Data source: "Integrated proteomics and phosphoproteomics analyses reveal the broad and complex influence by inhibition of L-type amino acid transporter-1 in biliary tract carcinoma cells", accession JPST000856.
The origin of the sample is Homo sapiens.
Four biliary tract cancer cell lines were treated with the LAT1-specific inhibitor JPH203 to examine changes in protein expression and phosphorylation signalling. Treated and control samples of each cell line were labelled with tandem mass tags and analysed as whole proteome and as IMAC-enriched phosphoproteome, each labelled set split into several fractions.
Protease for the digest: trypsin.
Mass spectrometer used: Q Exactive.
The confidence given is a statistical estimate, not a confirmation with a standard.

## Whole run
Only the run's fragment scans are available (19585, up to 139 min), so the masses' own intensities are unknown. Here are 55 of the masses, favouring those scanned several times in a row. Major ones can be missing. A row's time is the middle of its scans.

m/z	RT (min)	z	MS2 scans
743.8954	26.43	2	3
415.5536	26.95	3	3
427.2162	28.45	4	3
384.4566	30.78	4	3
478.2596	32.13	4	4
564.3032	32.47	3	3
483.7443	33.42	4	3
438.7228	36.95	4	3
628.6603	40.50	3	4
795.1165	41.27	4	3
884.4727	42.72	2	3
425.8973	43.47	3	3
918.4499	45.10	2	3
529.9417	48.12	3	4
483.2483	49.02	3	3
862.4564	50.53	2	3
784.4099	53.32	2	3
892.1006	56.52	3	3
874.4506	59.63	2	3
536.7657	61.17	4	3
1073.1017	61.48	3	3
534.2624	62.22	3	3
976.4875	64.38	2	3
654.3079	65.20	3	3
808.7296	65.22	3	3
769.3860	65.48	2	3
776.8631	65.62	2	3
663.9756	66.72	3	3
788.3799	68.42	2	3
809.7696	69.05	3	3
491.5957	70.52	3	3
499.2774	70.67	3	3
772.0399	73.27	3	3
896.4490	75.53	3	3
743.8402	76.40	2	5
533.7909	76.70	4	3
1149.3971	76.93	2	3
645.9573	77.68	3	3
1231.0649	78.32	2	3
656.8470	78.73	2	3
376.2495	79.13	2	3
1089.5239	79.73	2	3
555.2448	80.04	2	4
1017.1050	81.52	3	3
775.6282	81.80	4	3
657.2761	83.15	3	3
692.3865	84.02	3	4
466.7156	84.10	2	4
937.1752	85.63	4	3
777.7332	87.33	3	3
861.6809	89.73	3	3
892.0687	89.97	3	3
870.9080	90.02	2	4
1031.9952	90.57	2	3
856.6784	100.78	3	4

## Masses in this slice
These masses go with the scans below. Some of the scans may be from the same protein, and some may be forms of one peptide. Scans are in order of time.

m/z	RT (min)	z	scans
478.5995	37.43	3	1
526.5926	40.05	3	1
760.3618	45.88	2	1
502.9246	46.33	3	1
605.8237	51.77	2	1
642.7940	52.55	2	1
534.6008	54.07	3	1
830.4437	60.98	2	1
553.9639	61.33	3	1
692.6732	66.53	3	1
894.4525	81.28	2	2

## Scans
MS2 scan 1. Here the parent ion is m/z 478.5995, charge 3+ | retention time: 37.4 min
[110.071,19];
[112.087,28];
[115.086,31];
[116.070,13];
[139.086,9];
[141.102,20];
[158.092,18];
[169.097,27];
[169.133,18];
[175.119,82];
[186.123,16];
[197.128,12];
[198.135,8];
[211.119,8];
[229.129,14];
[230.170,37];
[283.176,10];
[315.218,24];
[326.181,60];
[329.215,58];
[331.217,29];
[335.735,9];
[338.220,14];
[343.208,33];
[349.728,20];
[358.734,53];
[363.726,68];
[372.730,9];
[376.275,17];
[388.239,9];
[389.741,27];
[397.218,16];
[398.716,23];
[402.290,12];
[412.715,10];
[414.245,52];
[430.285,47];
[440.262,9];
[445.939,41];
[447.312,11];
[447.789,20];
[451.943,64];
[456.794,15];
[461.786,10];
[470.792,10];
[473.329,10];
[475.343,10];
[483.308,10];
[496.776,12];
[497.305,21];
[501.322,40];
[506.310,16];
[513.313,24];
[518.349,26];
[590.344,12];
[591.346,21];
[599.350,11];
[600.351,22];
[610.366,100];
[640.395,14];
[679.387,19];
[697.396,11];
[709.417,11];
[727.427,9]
Possible identities: {"[+229.1629]-TVARS[+79.9663]PVAPAR": 0.99}
From: Transcription factor MafG (MAFG, O15525)
Interpreted peaks:
[110.071,19] [n/a];
[112.087,28] [immonium R-17];
[115.086,31] [n/a];
[116.070,13] [n/a];
[139.086,9] [n/a];
[141.102,20] [int. AP-28];
[158.092,18] [y1-17];
[169.097,27] [int. AP];
[169.133,18] [int. PV-28];
[175.119,82] [y1];
[186.123,16] [n/a];
[197.128,12] [int. PV];
[198.135,8] [n/a];
[211.119,8] [n/a];
[229.129,14] [y2-17];
[230.170,37] [intact tag];
[283.176,10] [n/a];
[315.218,24] [n/a];
[326.181,60] [y3-17];
[329.215,58] [b4^2];
[331.217,29] [b1];
[335.735,9] [n/a];
[338.220,14] [n/a];
[343.208,33] [y3];
[349.728,20] [n/a];
[358.734,53] [n/a];
[363.726,68] [b5-98^2];
[372.730,9] [n/a];
[376.275,17] [n/a];
[388.239,9] [n/a];
[389.741,27] [n/a];
[397.218,16] [y4-17];
[398.716,23] [n/a];
[402.290,12] [a2];
[412.715,10] [b5^2];
[414.245,52] [y4];
[430.285,47] [b2];
[440.262,9] [n/a];
[445.939,41] [precursor-98^3];
[447.312,11] [n/a];
[447.789,20] [n/a];
[451.943,64] [n/a];
[456.794,15] [n/a];
[461.786,10] [b7-98^2];
[470.792,10] [n/a];
[473.329,10] [a3];
[475.343,10] [n/a];
[483.308,10] [b3-18];
[496.776,12] [n/a];
[497.305,21] [b8-98^2];
[501.322,40] [b3];
[506.310,16] [n/a];
[513.313,24] [y5];
[518.349,26] [n/a];
[590.344,12] [n/a];
[591.346,21] [n/a];
[599.350,11] [n/a];
[600.351,22] [n/a];
[610.366,100] [y6];
[640.395,14] [b4-17];
[679.387,19] [y7-98];
[697.396,11] [n/a];
[709.417,11] [n/a];
[727.427,9] [n/a]

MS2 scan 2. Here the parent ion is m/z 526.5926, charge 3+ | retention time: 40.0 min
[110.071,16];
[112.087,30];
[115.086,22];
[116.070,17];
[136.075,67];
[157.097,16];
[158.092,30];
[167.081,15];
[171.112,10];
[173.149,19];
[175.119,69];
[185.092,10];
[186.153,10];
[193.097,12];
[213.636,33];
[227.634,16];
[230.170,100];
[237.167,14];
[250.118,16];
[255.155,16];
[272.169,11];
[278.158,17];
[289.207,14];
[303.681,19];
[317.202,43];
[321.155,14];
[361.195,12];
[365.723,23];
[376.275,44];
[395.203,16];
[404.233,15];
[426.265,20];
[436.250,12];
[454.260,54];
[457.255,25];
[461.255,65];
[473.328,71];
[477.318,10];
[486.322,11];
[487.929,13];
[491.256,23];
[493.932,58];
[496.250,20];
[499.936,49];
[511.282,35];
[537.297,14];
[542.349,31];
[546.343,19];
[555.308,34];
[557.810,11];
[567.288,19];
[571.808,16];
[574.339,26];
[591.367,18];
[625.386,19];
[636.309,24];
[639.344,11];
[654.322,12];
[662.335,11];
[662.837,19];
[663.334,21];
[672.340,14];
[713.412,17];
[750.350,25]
Possible identities: {"[+229.1629]-SSGLRNS[+79.9663]ATGYR": 0.99}
From: Leucyl-cystinyl aminopeptidase (LNPEP, Q9UIQ6)
Interpreted peaks:
[110.071,16] [n/a];
[112.087,30] [immonium R-17];
[115.086,22] [n/a];
[116.070,17] [n/a];
[136.075,67] [immonium Y];
[157.097,16] [n/a];
[158.092,30] [y1-17];
[167.081,15] [n/a];
[171.112,10] [n/a];
[173.149,19] [n/a];
[175.119,69] [y1];
[185.092,10] [n/a];
[186.153,10] [n/a];
[193.097,12] [n/a];
[213.636,33] [n/a];
[227.634,16] [n/a];
[230.170,100] [intact tag];
[237.167,14] [n/a];
[250.118,16] [n/a];
[255.155,16] [n/a];
[272.169,11] [n/a];
[278.158,17] [n/a];
[289.207,14] [a1];
[303.681,19] [n/a];
[317.202,43] [b1];
[321.155,14] [y2-17];
[361.195,12] [n/a];
[365.723,23] [b5^2];
[376.275,44] [n/a];
[395.203,16] [y3];
[404.233,15] [b2];
[426.265,20] [n/a];
[436.250,12] [n/a];
[454.260,54] [n/a];
[457.255,25] [b7-98^2];
[461.255,65] [b3];
[473.328,71] [n/a];
[477.318,10] [n/a];
[486.322,11] [n/a];
[487.929,13] [n/a];
[491.256,23] [n/a];
[493.932,58] [precursor-98^3];
[496.250,20] [y4];
[499.936,49] [n/a];
[511.282,35] [n/a];
[537.297,14] [n/a];
[542.349,31] [n/a];
[546.343,19] [a4];
[555.308,34] [n/a];
[557.810,11] [n/a];
[567.288,19] [y5];
[571.808,16] [b10-98^2];
[574.339,26] [b4];
[591.367,18] [n/a];
[625.386,19] [n/a];
[636.309,24] [y6-98];
[639.344,11] [n/a];
[654.322,12] [n/a];
[662.335,11] [n/a];
[662.837,19] [n/a];
[663.334,21] [n/a];
[672.340,14] [n/a];
[713.412,17] [b5-17];
[750.350,25] [y7-98]

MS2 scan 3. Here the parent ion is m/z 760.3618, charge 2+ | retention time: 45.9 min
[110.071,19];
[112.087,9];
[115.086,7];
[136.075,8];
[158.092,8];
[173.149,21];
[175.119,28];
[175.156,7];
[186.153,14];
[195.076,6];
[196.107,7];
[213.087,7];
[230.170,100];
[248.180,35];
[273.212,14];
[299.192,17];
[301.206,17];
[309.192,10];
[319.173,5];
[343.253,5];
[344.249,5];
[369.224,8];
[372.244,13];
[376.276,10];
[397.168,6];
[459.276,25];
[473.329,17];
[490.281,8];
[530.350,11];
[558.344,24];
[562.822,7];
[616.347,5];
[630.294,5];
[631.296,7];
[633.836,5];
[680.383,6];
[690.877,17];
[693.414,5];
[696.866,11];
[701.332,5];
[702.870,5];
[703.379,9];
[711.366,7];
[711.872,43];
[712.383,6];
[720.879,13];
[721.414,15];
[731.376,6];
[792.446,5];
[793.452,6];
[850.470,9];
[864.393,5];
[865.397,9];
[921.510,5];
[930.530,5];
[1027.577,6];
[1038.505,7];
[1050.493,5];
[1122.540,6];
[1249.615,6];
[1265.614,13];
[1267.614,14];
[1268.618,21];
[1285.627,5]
Possible identities: {"[+229.1629]-AASVYAGAGGS[+79.9663]GSR": 0.90, "[+229.1629]-AASVYAGAGGSGS[+79.9663]R": 0.10}
Same sequence; the site is what is uncertain.
From: Keratin, type I cytoskeletal 18 (KRT18, P05783) (or a close relative)
Interpreted peaks, taking the likeliest candidate:
[110.071,19] [n/a];
[112.087,9] [immonium R-17];
[115.086,7] [n/a];
[136.075,8] [immonium Y];
[158.092,8] [y1-17];
[173.149,21] [n/a];
[175.119,28] [y1];
[175.156,7] [n/a];
[186.153,14] [n/a];
[195.076,6] [n/a];
[196.107,7] [n/a];
[213.087,7] [n/a];
[230.170,100] [intact tag];
[248.180,35] [n/a];
[273.212,14] [a1];
[299.192,17] [n/a];
[301.206,17] [b1];
[309.192,10] [n/a];
[319.173,5] [y3];
[343.253,5] [n/a];
[344.249,5] [a2];
[369.224,8] [n/a];
[372.244,13] [b2];
[376.276,10] [n/a];
[397.168,6] [n/a];
[459.276,25] [b3];
[473.329,17] [n/a];
[490.281,8] [n/a];
[530.350,11] [a4];
[558.344,24] [b4];
[562.822,7] [n/a];
[616.347,5] [n/a];
[630.294,5] [y8-98];
[631.296,7] [n/a];
[633.836,5] [n/a];
[680.383,6] [n/a];
[690.877,17] [n/a];
[693.414,5] [a5];
[696.866,11] [n/a];
[701.332,5] [y9-98];
[702.870,5] [n/a];
[703.379,9] [n/a];
[711.366,7] [precursor-98^2];
[711.872,43] [n/a];
[712.383,6] [n/a];
[720.879,13] [n/a];
[721.414,15] [b5];
[731.376,6] [n/a];
[792.446,5] [b6];
[793.452,6] [b6 isotope];
[850.470,9] [n/a];
[864.393,5] [y10-98];
[865.397,9] [n/a];
[921.510,5] [n/a];
[930.530,5] [n/a];
[1027.577,6] [n/a];
[1038.505,7] [n/a];
[1050.493,5] [y12-98];
[1122.540,6] [n/a];
[1249.615,6] [n/a];
[1265.614,13] [n/a];
[1267.614,14] [n/a];
[1268.618,21] [n/a];
[1285.627,5] [n/a]

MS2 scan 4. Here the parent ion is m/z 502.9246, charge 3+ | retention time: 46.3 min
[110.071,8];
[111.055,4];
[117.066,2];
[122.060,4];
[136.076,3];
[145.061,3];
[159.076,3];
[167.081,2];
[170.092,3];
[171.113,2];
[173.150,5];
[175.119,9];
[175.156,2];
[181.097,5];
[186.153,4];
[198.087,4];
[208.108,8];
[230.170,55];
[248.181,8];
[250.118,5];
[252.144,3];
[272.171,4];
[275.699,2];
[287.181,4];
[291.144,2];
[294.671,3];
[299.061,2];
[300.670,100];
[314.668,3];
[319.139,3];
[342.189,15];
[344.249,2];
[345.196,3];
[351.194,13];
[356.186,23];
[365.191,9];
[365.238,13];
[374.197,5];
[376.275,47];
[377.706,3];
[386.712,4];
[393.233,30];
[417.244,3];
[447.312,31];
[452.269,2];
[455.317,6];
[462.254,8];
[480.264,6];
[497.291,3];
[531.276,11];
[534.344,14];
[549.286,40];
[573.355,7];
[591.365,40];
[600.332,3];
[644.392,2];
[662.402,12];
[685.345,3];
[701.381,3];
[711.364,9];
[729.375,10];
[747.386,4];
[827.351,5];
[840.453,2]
Possible identities: {"[+229.1629]-YSS[+79.9663]PTAGSAK[+229.1629]": 0.98}
From: Retinoblastoma-like protein 1 (RBL1, P28749)
Interpreted peaks:
[110.071,8] [n/a];
[111.055,4] [n/a];
[117.066,2] [int. GS-28];
[122.060,4] [n/a];
[136.076,3] [immonium Y];
[145.061,3] [int. GS];
[159.076,3] [int. SA];
[167.081,2] [n/a];
[170.092,3] [n/a];
[171.113,2] [n/a];
[173.150,5] [n/a];
[175.119,9] [n/a];
[175.156,2] [n/a];
[181.097,5] [n/a];
[186.153,4] [n/a];
[198.087,4] [n/a];
[208.108,8] [n/a];
[230.170,55] [intact tag];
[248.181,8] [n/a];
[250.118,5] [n/a];
[252.144,3] [n/a];
[272.171,4] [n/a];
[275.699,2] [n/a];
[287.181,4] [y4-18^2];
[291.144,2] [n/a];
[294.671,3] [n/a];
[299.061,2] [n/a];
[300.670,100] [n/a];
[314.668,3] [n/a];
[319.139,3] [n/a];
[342.189,15] [n/a];
[344.249,2] [n/a];
[345.196,3] [n/a];
[351.194,13] [n/a];
[356.186,23] [n/a];
[365.191,9] [n/a];
[365.238,13] [a1];
[374.197,5] [n/a];
[376.275,47] [y1];
[377.706,3] [n/a];
[386.712,4] [n/a];
[393.233,30] [b1];
[417.244,3] [n/a];
[447.312,31] [y2];
[452.269,2] [a2];
[455.317,6] [n/a];
[462.254,8] [b2-18];
[480.264,6] [b2];
[497.291,3] [n/a];
[531.276,11] [n/a];
[534.344,14] [y3];
[549.286,40] [b3-98];
[573.355,7] [y4-18];
[591.365,40] [y4];
[600.332,3] [n/a];
[644.392,2] [y5-18];
[662.402,12] [y5];
[685.345,3] [n/a];
[701.381,3] [n/a];
[711.364,9] [n/a];
[729.375,10] [n/a];
[747.386,4] [b5-98];
[827.351,5] [b5-18];
[840.453,2] [n/a]

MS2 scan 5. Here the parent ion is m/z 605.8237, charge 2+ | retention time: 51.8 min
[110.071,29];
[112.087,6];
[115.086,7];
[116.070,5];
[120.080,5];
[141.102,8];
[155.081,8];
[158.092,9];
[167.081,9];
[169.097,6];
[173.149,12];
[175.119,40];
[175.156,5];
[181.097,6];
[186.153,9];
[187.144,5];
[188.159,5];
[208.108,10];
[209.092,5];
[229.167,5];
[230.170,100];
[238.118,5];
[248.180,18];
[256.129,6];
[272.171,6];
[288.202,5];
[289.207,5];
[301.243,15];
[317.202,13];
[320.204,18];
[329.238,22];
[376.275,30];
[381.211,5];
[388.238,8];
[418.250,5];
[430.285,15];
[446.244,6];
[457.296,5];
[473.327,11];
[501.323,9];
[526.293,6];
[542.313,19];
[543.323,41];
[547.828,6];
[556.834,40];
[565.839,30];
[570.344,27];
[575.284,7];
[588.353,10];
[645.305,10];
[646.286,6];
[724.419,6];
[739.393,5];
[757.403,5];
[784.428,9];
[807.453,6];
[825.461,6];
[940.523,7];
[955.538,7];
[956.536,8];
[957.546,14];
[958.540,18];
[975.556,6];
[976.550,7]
Possible identities: {"[+229.1629]-VTAS[+79.9663]PGTLR": 0.99}
From: Isoform 2 of Splicing factor, suppressor of white-apricot homolog (SFSWAP, Q12872-2)
Interpreted peaks:
[110.071,29] [n/a];
[112.087,6] [immonium R-17];
[115.086,7] [n/a];
[116.070,5] [n/a];
[120.080,5] [n/a];
[141.102,8] [n/a];
[155.081,8] [n/a];
[158.092,9] [y1-17];
[167.081,9] [n/a];
[169.097,6] [n/a];
[173.149,12] [n/a];
[175.119,40] [y1];
[175.156,5] [n/a];
[181.097,6] [n/a];
[186.153,9] [n/a];
[187.144,5] [n/a];
[188.159,5] [n/a];
[208.108,10] [n/a];
[209.092,5] [n/a];
[229.167,5] [n/a];
[230.170,100] [intact tag];
[238.118,5] [int. PGT-18];
[248.180,18] [n/a];
[256.129,6] [int. PGT];
[272.171,6] [n/a];
[288.202,5] [y2];
[289.207,5] [n/a];
[301.243,15] [a1];
[317.202,13] [n/a];
[320.204,18] [n/a];
[329.238,22] [b1];
[376.275,30] [n/a];
[381.211,5] [n/a];
[388.238,8] [n/a];
[418.250,5] [n/a];
[430.285,15] [b2];
[446.244,6] [n/a];
[457.296,5] [n/a];
[473.327,11] [a3];
[501.323,9] [b3];
[526.293,6] [y5-17];
[542.313,19] [n/a];
[543.323,41] [y5];
[547.828,6] [n/a];
[556.834,40] [precursor-98^2];
[565.839,30] [n/a];
[570.344,27] [b4-98];
[575.284,7] [n/a];
[588.353,10] [n/a];
[645.305,10] [n/a];
[646.286,6] [n/a];
[724.419,6] [b6-98];
[739.393,5] [n/a];
[757.403,5] [n/a];
[784.428,9] [y8-98];
[807.453,6] [n/a];
[825.461,6] [b7-98];
[940.523,7] [n/a];
[955.538,7] [n/a];
[956.536,8] [n/a];
[957.546,14] [n/a];
[958.540,18] [n/a];
[975.556,6] [n/a];
[976.550,7] [n/a]

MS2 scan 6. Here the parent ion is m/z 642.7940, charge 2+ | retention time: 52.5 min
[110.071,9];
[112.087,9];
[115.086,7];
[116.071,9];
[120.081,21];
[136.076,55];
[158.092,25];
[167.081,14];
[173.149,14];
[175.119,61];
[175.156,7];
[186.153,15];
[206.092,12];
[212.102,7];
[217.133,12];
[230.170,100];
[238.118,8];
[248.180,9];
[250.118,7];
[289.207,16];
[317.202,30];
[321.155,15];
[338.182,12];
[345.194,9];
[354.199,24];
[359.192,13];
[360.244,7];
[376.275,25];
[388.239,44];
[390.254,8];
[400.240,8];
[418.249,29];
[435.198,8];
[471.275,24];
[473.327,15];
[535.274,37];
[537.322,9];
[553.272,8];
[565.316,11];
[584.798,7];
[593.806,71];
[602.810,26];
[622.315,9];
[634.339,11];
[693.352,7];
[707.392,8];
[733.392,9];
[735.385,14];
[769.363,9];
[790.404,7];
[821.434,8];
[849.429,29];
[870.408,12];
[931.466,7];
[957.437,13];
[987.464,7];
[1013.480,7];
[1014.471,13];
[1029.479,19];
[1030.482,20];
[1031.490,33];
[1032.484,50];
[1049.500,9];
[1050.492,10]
Possible identities: {"[+229.1629]-STFS[+79.9663]TNYR": 0.95}
From: Keratin, type I cytoskeletal 18 (KRT18, P05783) (or a close relative)
Interpreted peaks:
[110.071,9] [n/a];
[112.087,9] [immonium R-17];
[115.086,7] [n/a];
[116.071,9] [n/a];
[120.081,21] [immonium F];
[136.076,55] [immonium Y];
[158.092,25] [y1-17];
[167.081,14] [n/a];
[173.149,14] [n/a];
[175.119,61] [y1];
[175.156,7] [n/a];
[186.153,15] [n/a];
[206.092,12] [n/a];
[212.102,7] [n/a];
[217.133,12] [n/a];
[230.170,100] [intact tag];
[238.118,8] [n/a];
[248.180,9] [n/a];
[250.118,7] [n/a];
[289.207,16] [a1];
[317.202,30] [b1];
[321.155,15] [y2-17];
[338.182,12] [y2];
[345.194,9] [n/a];
[354.199,24] [n/a];
[359.192,13] [n/a];
[360.244,7] [n/a];
[376.275,25] [n/a];
[388.239,44] [n/a];
[390.254,8] [a2];
[400.240,8] [b2-18];
[418.249,29] [b2];
[435.198,8] [y3-17];
[471.275,24] [n/a];
[473.327,15] [n/a];
[535.274,37] [n/a];
[537.322,9] [a3];
[553.272,8] [y4];
[565.316,11] [b3];
[584.798,7] [n/a];
[593.806,71] [precursor-98^2];
[602.810,26] [n/a];
[622.315,9] [n/a];
[634.339,11] [b4-98];
[693.352,7] [n/a];
[707.392,8] [n/a];
[733.392,9] [n/a];
[735.385,14] [b5-98];
[769.363,9] [y6-98];
[790.404,7] [n/a];
[821.434,8] [n/a];
[849.429,29] [b6-98];
[870.408,12] [y7-98];
[931.466,7] [n/a];
[957.437,13] [n/a];
[987.464,7] [n/a];
[1013.480,7] [n/a];
[1014.471,13] [n/a];
[1029.479,19] [n/a];
[1030.482,20] [n/a];
[1031.490,33] [n/a];
[1032.484,50] [n/a];
[1049.500,9] [n/a];
[1050.492,10] [n/a]

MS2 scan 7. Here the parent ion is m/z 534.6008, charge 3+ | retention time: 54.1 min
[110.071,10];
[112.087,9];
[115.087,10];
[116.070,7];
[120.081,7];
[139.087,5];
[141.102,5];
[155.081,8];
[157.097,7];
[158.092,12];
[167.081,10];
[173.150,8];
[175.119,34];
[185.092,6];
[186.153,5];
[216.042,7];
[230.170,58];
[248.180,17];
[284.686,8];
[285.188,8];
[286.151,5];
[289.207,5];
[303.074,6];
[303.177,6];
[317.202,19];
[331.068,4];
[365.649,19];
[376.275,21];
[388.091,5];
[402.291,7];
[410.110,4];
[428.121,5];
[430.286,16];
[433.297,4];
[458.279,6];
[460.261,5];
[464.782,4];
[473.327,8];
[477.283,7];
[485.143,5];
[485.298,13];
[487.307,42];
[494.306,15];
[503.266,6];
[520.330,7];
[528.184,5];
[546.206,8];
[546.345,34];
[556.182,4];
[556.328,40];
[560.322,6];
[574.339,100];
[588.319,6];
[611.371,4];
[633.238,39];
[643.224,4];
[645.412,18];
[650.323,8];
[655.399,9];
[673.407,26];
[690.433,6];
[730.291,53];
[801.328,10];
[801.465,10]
Possible identities: {"[+229.1629]-SLGSVQAPSY[+79.9663]GAR": 0.99}
From: Keratin, type I cytoskeletal 18 (KRT18, P05783) (or a close relative)
Interpreted peaks:
[110.071,10] [n/a];
[112.087,9] [immonium R-17];
[115.087,10] [n/a];
[116.070,7] [n/a];
[120.081,7] [n/a];
[139.087,5] [n/a];
[141.102,5] [n/a];
[155.081,8] [n/a];
[157.097,7] [int. PS-28];
[158.092,12] [y1-17];
[167.081,10] [int. PS-18];
[173.150,8] [n/a];
[175.119,34] [y1];
[185.092,6] [int. PS];
[186.153,5] [n/a];
[216.042,7] [immonium Y(ph)];
[230.170,58] [intact tag];
[248.180,17] [n/a];
[284.686,8] [n/a];
[285.188,8] [n/a];
[286.151,5] [y3-17];
[289.207,5] [a1];
[303.074,6] [int. SY[+79.9663]-28];
[303.177,6] [y3];
[317.202,19] [b1];
[331.068,4] [int. SY[+79.9663]];
[365.649,19] [y6^2];
[376.275,21] [n/a];
[388.091,5] [int. SY[+79.9663]G];
[402.291,7] [a2];
[410.110,4] [int. PSY[+79.9663]-18];
[428.121,5] [int. PSY[+79.9663]];
[430.286,16] [b2];
[433.297,4] [n/a];
[458.279,6] [n/a];
[460.261,5] [n/a];
[464.782,4] [n/a];
[473.327,8] [n/a];
[477.283,7] [n/a];
[485.143,5] [int. PSY[+79.9663]G];
[485.298,13] [n/a];
[487.307,42] [b3];
[494.306,15] [n/a];
[503.266,6] [n/a];
[520.330,7] [n/a];
[528.184,5] [n/a];
[546.206,8] [y4];
[546.345,34] [a4];
[556.182,4] [int. PSY[+79.9663]GA];
[556.328,40] [b4-18];
[560.322,6] [n/a];
[574.339,100] [b4];
[588.319,6] [n/a];
[611.371,4] [n/a];
[633.238,39] [y5];
[643.224,4] [n/a];
[645.412,18] [a5];
[650.323,8] [n/a];
[655.399,9] [b5-18];
[673.407,26] [b5];
[690.433,6] [n/a];
[730.291,53] [y6];
[801.328,10] [y7];
[801.465,10] [b6]

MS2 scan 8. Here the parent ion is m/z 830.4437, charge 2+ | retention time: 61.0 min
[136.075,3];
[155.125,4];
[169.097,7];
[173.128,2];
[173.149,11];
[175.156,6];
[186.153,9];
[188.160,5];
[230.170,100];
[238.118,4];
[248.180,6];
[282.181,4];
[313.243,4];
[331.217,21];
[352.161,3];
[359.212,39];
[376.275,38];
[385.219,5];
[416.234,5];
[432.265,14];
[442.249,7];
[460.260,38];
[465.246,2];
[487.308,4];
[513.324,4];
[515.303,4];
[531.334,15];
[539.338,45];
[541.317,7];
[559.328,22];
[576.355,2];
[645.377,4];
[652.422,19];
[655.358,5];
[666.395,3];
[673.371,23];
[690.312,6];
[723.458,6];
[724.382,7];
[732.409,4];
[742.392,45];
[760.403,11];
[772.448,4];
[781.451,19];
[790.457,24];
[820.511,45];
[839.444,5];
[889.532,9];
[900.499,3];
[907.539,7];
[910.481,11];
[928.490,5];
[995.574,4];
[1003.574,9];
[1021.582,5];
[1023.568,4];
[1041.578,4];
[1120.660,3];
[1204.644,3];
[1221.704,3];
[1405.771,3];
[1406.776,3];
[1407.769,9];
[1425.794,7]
Possible identities: {"[+229.1629]-ETVNS[+79.9663]PAIYK[+229.1629]": 0.99}
From: Probable U3 small nucleolar RNA-associated protein 11 (UTP11, Q9Y3A2)
Interpreted peaks:
[136.075,3] [immonium Y];
[155.125,4] [n/a];
[169.097,7] [int. PA];
[173.128,2] [n/a];
[173.149,11] [n/a];
[175.156,6] [n/a];
[186.153,9] [n/a];
[188.160,5] [n/a];
[230.170,100] [intact tag];
[238.118,4] [n/a];
[248.180,6] [n/a];
[282.181,4] [int. PAI];
[313.243,4] [n/a];
[331.217,21] [a1];
[352.161,3] [n/a];
[359.212,39] [b1];
[376.275,38] [y1];
[385.219,5] [n/a];
[416.234,5] [n/a];
[432.265,14] [a2];
[442.249,7] [b2-18];
[460.260,38] [b2];
[465.246,2] [n/a];
[487.308,4] [n/a];
[513.324,4] [n/a];
[515.303,4] [n/a];
[531.334,15] [a3];
[539.338,45] [y2];
[541.317,7] [b3-18];
[559.328,22] [b3];
[576.355,2] [n/a];
[645.377,4] [a4];
[652.422,19] [y3];
[655.358,5] [b4-18];
[666.395,3] [n/a];
[673.371,23] [b4];
[690.312,6] [n/a];
[723.458,6] [y4];
[724.382,7] [n/a];
[732.409,4] [n/a];
[742.392,45] [b5-98];
[760.403,11] [n/a];
[772.448,4] [n/a];
[781.451,19] [precursor-98^2];
[790.457,24] [n/a];
[820.511,45] [y5];
[839.444,5] [b6-98];
[889.532,9] [y6-98];
[900.499,3] [n/a];
[907.539,7] [n/a];
[910.481,11] [b7-98];
[928.490,5] [n/a];
[995.574,4] [n/a];
[1003.574,9] [y7-98];
[1021.582,5] [n/a];
[1023.568,4] [b8-98];
[1041.578,4] [n/a];
[1120.660,3] [n/a];
[1204.644,3] [n/a];
[1221.704,3] [n/a];
[1405.771,3] [n/a];
[1406.776,3] [n/a];
[1407.769,9] [n/a];
[1425.794,7] [n/a]

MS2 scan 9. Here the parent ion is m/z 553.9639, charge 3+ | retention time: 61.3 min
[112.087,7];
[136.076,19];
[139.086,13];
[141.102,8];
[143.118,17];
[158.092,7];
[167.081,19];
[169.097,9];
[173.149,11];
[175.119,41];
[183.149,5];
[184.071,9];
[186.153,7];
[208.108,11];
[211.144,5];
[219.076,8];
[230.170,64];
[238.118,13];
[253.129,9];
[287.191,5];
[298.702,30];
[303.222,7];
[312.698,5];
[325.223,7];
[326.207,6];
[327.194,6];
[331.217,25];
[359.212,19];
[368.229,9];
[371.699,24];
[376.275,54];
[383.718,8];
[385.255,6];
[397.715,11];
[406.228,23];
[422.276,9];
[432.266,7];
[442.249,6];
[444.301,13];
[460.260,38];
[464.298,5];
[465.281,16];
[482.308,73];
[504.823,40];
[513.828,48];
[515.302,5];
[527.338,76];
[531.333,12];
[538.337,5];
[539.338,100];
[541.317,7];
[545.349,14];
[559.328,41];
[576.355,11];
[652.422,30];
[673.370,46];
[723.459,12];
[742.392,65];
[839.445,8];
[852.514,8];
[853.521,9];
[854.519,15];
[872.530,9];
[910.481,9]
The same neutral mass as scan 8, at another charge and at about the same time. Recurring here: scan 8's b1, b2, b3, b4, y1, y2, y3 and y4.
Possible identities: {"[+229.1629]-ETVNS[+79.9663]PAIYK[+229.1629]": 0.99}
From: Probable U3 small nucleolar RNA-associated protein 11 (UTP11, Q9Y3A2)
Interpreted peaks:
[112.087,7] [n/a];
[136.076,19] [immonium Y];
[139.086,13] [n/a];
[141.102,8] [n/a];
[143.118,17] [n/a];
[158.092,7] [n/a];
[167.081,19] [n/a];
[169.097,9] [n/a];
[173.149,11] [n/a];
[175.119,41] [n/a];
[183.149,5] [n/a];
[184.071,9] [n/a];
[186.153,7] [n/a];
[208.108,11] [n/a];
[211.144,5] [n/a];
[219.076,8] [n/a];
[230.170,64] [intact tag];
[238.118,13] [n/a];
[253.129,9] [n/a];
[287.191,5] [n/a];
[298.702,30] [n/a];
[303.222,7] [n/a];
[312.698,5] [n/a];
[325.223,7] [n/a];
[326.207,6] [n/a];
[327.194,6] [n/a];
[331.217,25] [a1];
[359.212,19] [b1];
[368.229,9] [n/a];
[371.699,24] [n/a];
[376.275,54] [y1];
[383.718,8] [n/a];
[385.255,6] [n/a];
[397.715,11] [n/a];
[406.228,23] [n/a];
[422.276,9] [n/a];
[432.266,7] [a2];
[442.249,6] [b2-18];
[444.301,13] [n/a];
[460.260,38] [b2];
[464.298,5] [n/a];
[465.281,16] [n/a];
[482.308,73] [n/a];
[504.823,40] [n/a];
[513.828,48] [n/a];
[515.302,5] [n/a];
[527.338,76] [n/a];
[531.333,12] [a3];
[538.337,5] [n/a];
[539.338,100] [y2];
[541.317,7] [b3-18];
[545.349,14] [n/a];
[559.328,41] [b3];
[576.355,11] [n/a];
[652.422,30] [y3];
[673.370,46] [b4];
[723.459,12] [y4];
[742.392,65] [b5-98];
[839.445,8] [b6-98];
[852.514,8] [n/a];
[853.521,9] [n/a];
[854.519,15] [n/a];
[872.530,9] [n/a];
[910.481,9] [b7-98]

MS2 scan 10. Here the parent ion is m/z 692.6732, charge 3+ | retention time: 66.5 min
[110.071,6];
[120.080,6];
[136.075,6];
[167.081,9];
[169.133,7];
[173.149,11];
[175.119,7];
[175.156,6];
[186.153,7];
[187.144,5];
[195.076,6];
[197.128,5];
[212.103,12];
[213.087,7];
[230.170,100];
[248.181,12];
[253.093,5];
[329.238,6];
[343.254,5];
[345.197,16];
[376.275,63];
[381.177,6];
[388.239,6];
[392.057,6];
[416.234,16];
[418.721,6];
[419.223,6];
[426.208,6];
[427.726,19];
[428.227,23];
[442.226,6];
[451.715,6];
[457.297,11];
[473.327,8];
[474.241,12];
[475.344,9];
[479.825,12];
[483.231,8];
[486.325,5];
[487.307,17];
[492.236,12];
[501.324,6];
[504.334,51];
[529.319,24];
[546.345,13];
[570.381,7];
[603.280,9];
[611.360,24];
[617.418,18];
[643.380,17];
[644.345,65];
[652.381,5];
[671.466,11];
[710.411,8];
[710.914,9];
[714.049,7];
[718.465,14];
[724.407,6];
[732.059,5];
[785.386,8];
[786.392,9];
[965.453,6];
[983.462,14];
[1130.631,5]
Possible identities: {"[+229.1629]-DALDSS[+79.9663]NSMQTIQK[+229.1629]": 0.40, "[+229.1629]-DALDSSNS[+79.9663]MQTIQK[+229.1629]": 0.35, "[+229.1629]-DALDS[+79.9663]SNSMQTIQK[+229.1629]": 0.25}
Same sequence; the site is what is uncertain.
From: Keratin, type I cytoskeletal 18 (KRT18, P05783) (or a close relative)
Interpreted peaks, taking the likeliest candidate:
[110.071,6] [n/a];
[120.080,6] [n/a];
[136.075,6] [n/a];
[167.081,9] [n/a];
[169.133,7] [n/a];
[173.149,11] [n/a];
[175.119,7] [n/a];
[175.156,6] [n/a];
[186.153,7] [n/a];
[187.144,5] [n/a];
[195.076,6] [n/a];
[197.128,5] [n/a];
[212.103,12] [n/a];
[213.087,7] [n/a];
[230.170,100] [intact tag];
[248.181,12] [n/a];
[253.093,5] [n/a];
[329.238,6] [n/a];
[343.254,5] [n/a];
[345.197,16] [b1];
[376.275,63] [y1];
[381.177,6] [n/a];
[388.239,6] [a2];
[392.057,6] [n/a];
[416.234,16] [b2];
[418.721,6] [n/a];
[419.223,6] [n/a];
[426.208,6] [n/a];
[427.726,19] [n/a];
[428.227,23] [n/a];
[442.226,6] [n/a];
[451.715,6] [n/a];
[457.297,11] [n/a];
[473.327,8] [n/a];
[474.241,12] [int. MQTI];
[475.344,9] [n/a];
[479.825,12] [n/a];
[483.231,8] [n/a];
[486.325,5] [y2-18];
[487.307,17] [y2-17];
[492.236,12] [n/a];
[501.324,6] [a3];
[504.334,51] [y2];
[529.319,24] [b3];
[546.345,13] [n/a];
[570.381,7] [n/a];
[603.280,9] [n/a];
[611.360,24] [n/a];
[617.418,18] [y3];
[643.380,17] [n/a];
[644.345,65] [b4];
[652.381,5] [n/a];
[671.466,11] [n/a];
[710.411,8] [n/a];
[710.914,9] [n/a];
[714.049,7] [n/a];
[718.465,14] [y4];
[724.407,6] [n/a];
[732.059,5] [n/a];
[785.386,8] [n/a];
[786.392,9] [n/a];
[965.453,6] [n/a];
[983.462,14] [n/a];
[1130.631,5] [n/a]

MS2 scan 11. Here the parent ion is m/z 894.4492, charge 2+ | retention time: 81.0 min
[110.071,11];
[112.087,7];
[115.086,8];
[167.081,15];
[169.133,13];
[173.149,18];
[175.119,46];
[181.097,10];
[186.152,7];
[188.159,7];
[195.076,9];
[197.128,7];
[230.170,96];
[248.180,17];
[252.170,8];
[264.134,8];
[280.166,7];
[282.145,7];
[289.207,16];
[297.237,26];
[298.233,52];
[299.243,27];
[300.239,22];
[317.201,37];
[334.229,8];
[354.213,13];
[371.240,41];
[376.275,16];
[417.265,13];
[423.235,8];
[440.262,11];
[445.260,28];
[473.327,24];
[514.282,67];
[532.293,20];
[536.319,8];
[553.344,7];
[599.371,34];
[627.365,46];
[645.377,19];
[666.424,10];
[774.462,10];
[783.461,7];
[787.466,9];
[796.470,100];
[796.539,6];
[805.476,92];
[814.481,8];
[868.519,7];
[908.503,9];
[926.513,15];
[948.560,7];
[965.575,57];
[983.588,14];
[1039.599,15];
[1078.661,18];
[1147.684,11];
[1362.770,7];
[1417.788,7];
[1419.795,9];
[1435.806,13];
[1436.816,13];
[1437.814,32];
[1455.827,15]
Possible identities: {"[+229.1629]-SQS[+79.9663]LPTTLLS[+79.9663]PVR": 0.90}
From: Protein ITPRID2 (ITPRID2, P28290)
Interpreted peaks:
[110.071,11] [n/a];
[112.087,7] [immonium R-17];
[115.086,8] [n/a];
[167.081,15] [n/a];
[169.133,13] [n/a];
[173.149,18] [n/a];
[175.119,46] [y1];
[181.097,10] [n/a];
[186.152,7] [n/a];
[188.159,7] [n/a];
[195.076,9] [n/a];
[197.128,7] [n/a];
[230.170,96] [intact tag];
[248.180,17] [n/a];
[252.170,8] [n/a];
[264.134,8] [n/a];
[280.166,7] [n/a];
[282.145,7] [n/a];
[289.207,16] [a1];
[297.237,26] [n/a];
[298.233,52] [n/a];
[299.243,27] [n/a];
[300.239,22] [n/a];
[317.201,37] [b1];
[334.229,8] [n/a];
[354.213,13] [y3-17];
[371.240,41] [y3];
[376.275,16] [n/a];
[417.265,13] [a2];
[423.235,8] [n/a];
[440.262,11] [y4-98];
[445.260,28] [b2];
[473.327,24] [n/a];
[514.282,67] [b3-98];
[532.293,20] [n/a];
[536.319,8] [n/a];
[553.344,7] [y5-98];
[599.371,34] [n/a];
[627.365,46] [b4-98];
[645.377,19] [n/a];
[666.424,10] [y6-98];
[774.462,10] [n/a];
[783.461,7] [n/a];
[787.466,9] [n/a];
[796.470,100] [n/a];
[796.539,6] [n/a];
[805.476,92] [n/a];
[814.481,8] [n/a];
[868.519,7] [y8-98];
[908.503,9] [n/a];
[926.513,15] [b7-98];
[948.560,7] [n/a];
[965.575,57] [y9-98];
[983.588,14] [n/a];
[1039.599,15] [b8-98];
[1078.661,18] [y10-98];
[1147.684,11] [n/a];
[1362.770,7] [n/a];
[1417.788,7] [n/a];
[1419.795,9] [n/a];
[1435.806,13] [n/a];
[1436.816,13] [n/a];
[1437.814,32] [n/a];
[1455.827,15] [n/a]

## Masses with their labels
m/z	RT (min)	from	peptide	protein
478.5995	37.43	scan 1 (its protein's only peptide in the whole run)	[+229.1629]-TVARS[+79.9663]PVAPAR	MAFG (rests on one peptide)
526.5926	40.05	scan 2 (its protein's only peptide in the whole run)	[+229.1629]-SSGLRNS[+79.9663]ATGYR	LNPEP (rests on one peptide)
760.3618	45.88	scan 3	[+229.1629]-AASVYAGAGGS[+79.9663]GSR (site uncertain)	KRT18 (or a close relative)
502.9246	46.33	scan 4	[+229.1629]-YSS[+79.9663]PTAGSAK[+229.1629]	RBL1
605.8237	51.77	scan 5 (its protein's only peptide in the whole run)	[+229.1629]-VTAS[+79.9663]PGTLR	SFSWAP (rests on one peptide)
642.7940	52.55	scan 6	[+229.1629]-STFS[+79.9663]TNYR	KRT18 (or a close relative)
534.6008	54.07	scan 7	[+229.1629]-SLGSVQAPSY[+79.9663]GAR	KRT18 (or a close relative)
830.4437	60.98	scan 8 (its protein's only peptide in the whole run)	[+229.1629]-ETVNS[+79.9663]PAIYK[+229.1629]	UTP11 (rests on one peptide)
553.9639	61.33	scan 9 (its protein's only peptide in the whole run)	[+229.1629]-ETVNS[+79.9663]PAIYK[+229.1629]	UTP11 (rests on one peptide)
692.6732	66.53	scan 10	[+229.1629]-DALDSS[+79.9663]NSMQTIQK[+229.1629] (site uncertain)	KRT18 (or a close relative)
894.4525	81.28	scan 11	[+229.1629]-SQS[+79.9663]LPTTLLS[+79.9663]PVR	ITPRID2

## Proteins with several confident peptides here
- Scans 3, 6, 7 and 10: 4 peptides of Keratin, type I cytoskeletal 18 (KRT18, P05783). These scans cover residues 7-27, 32-45 and 394-407 of its 430 residues.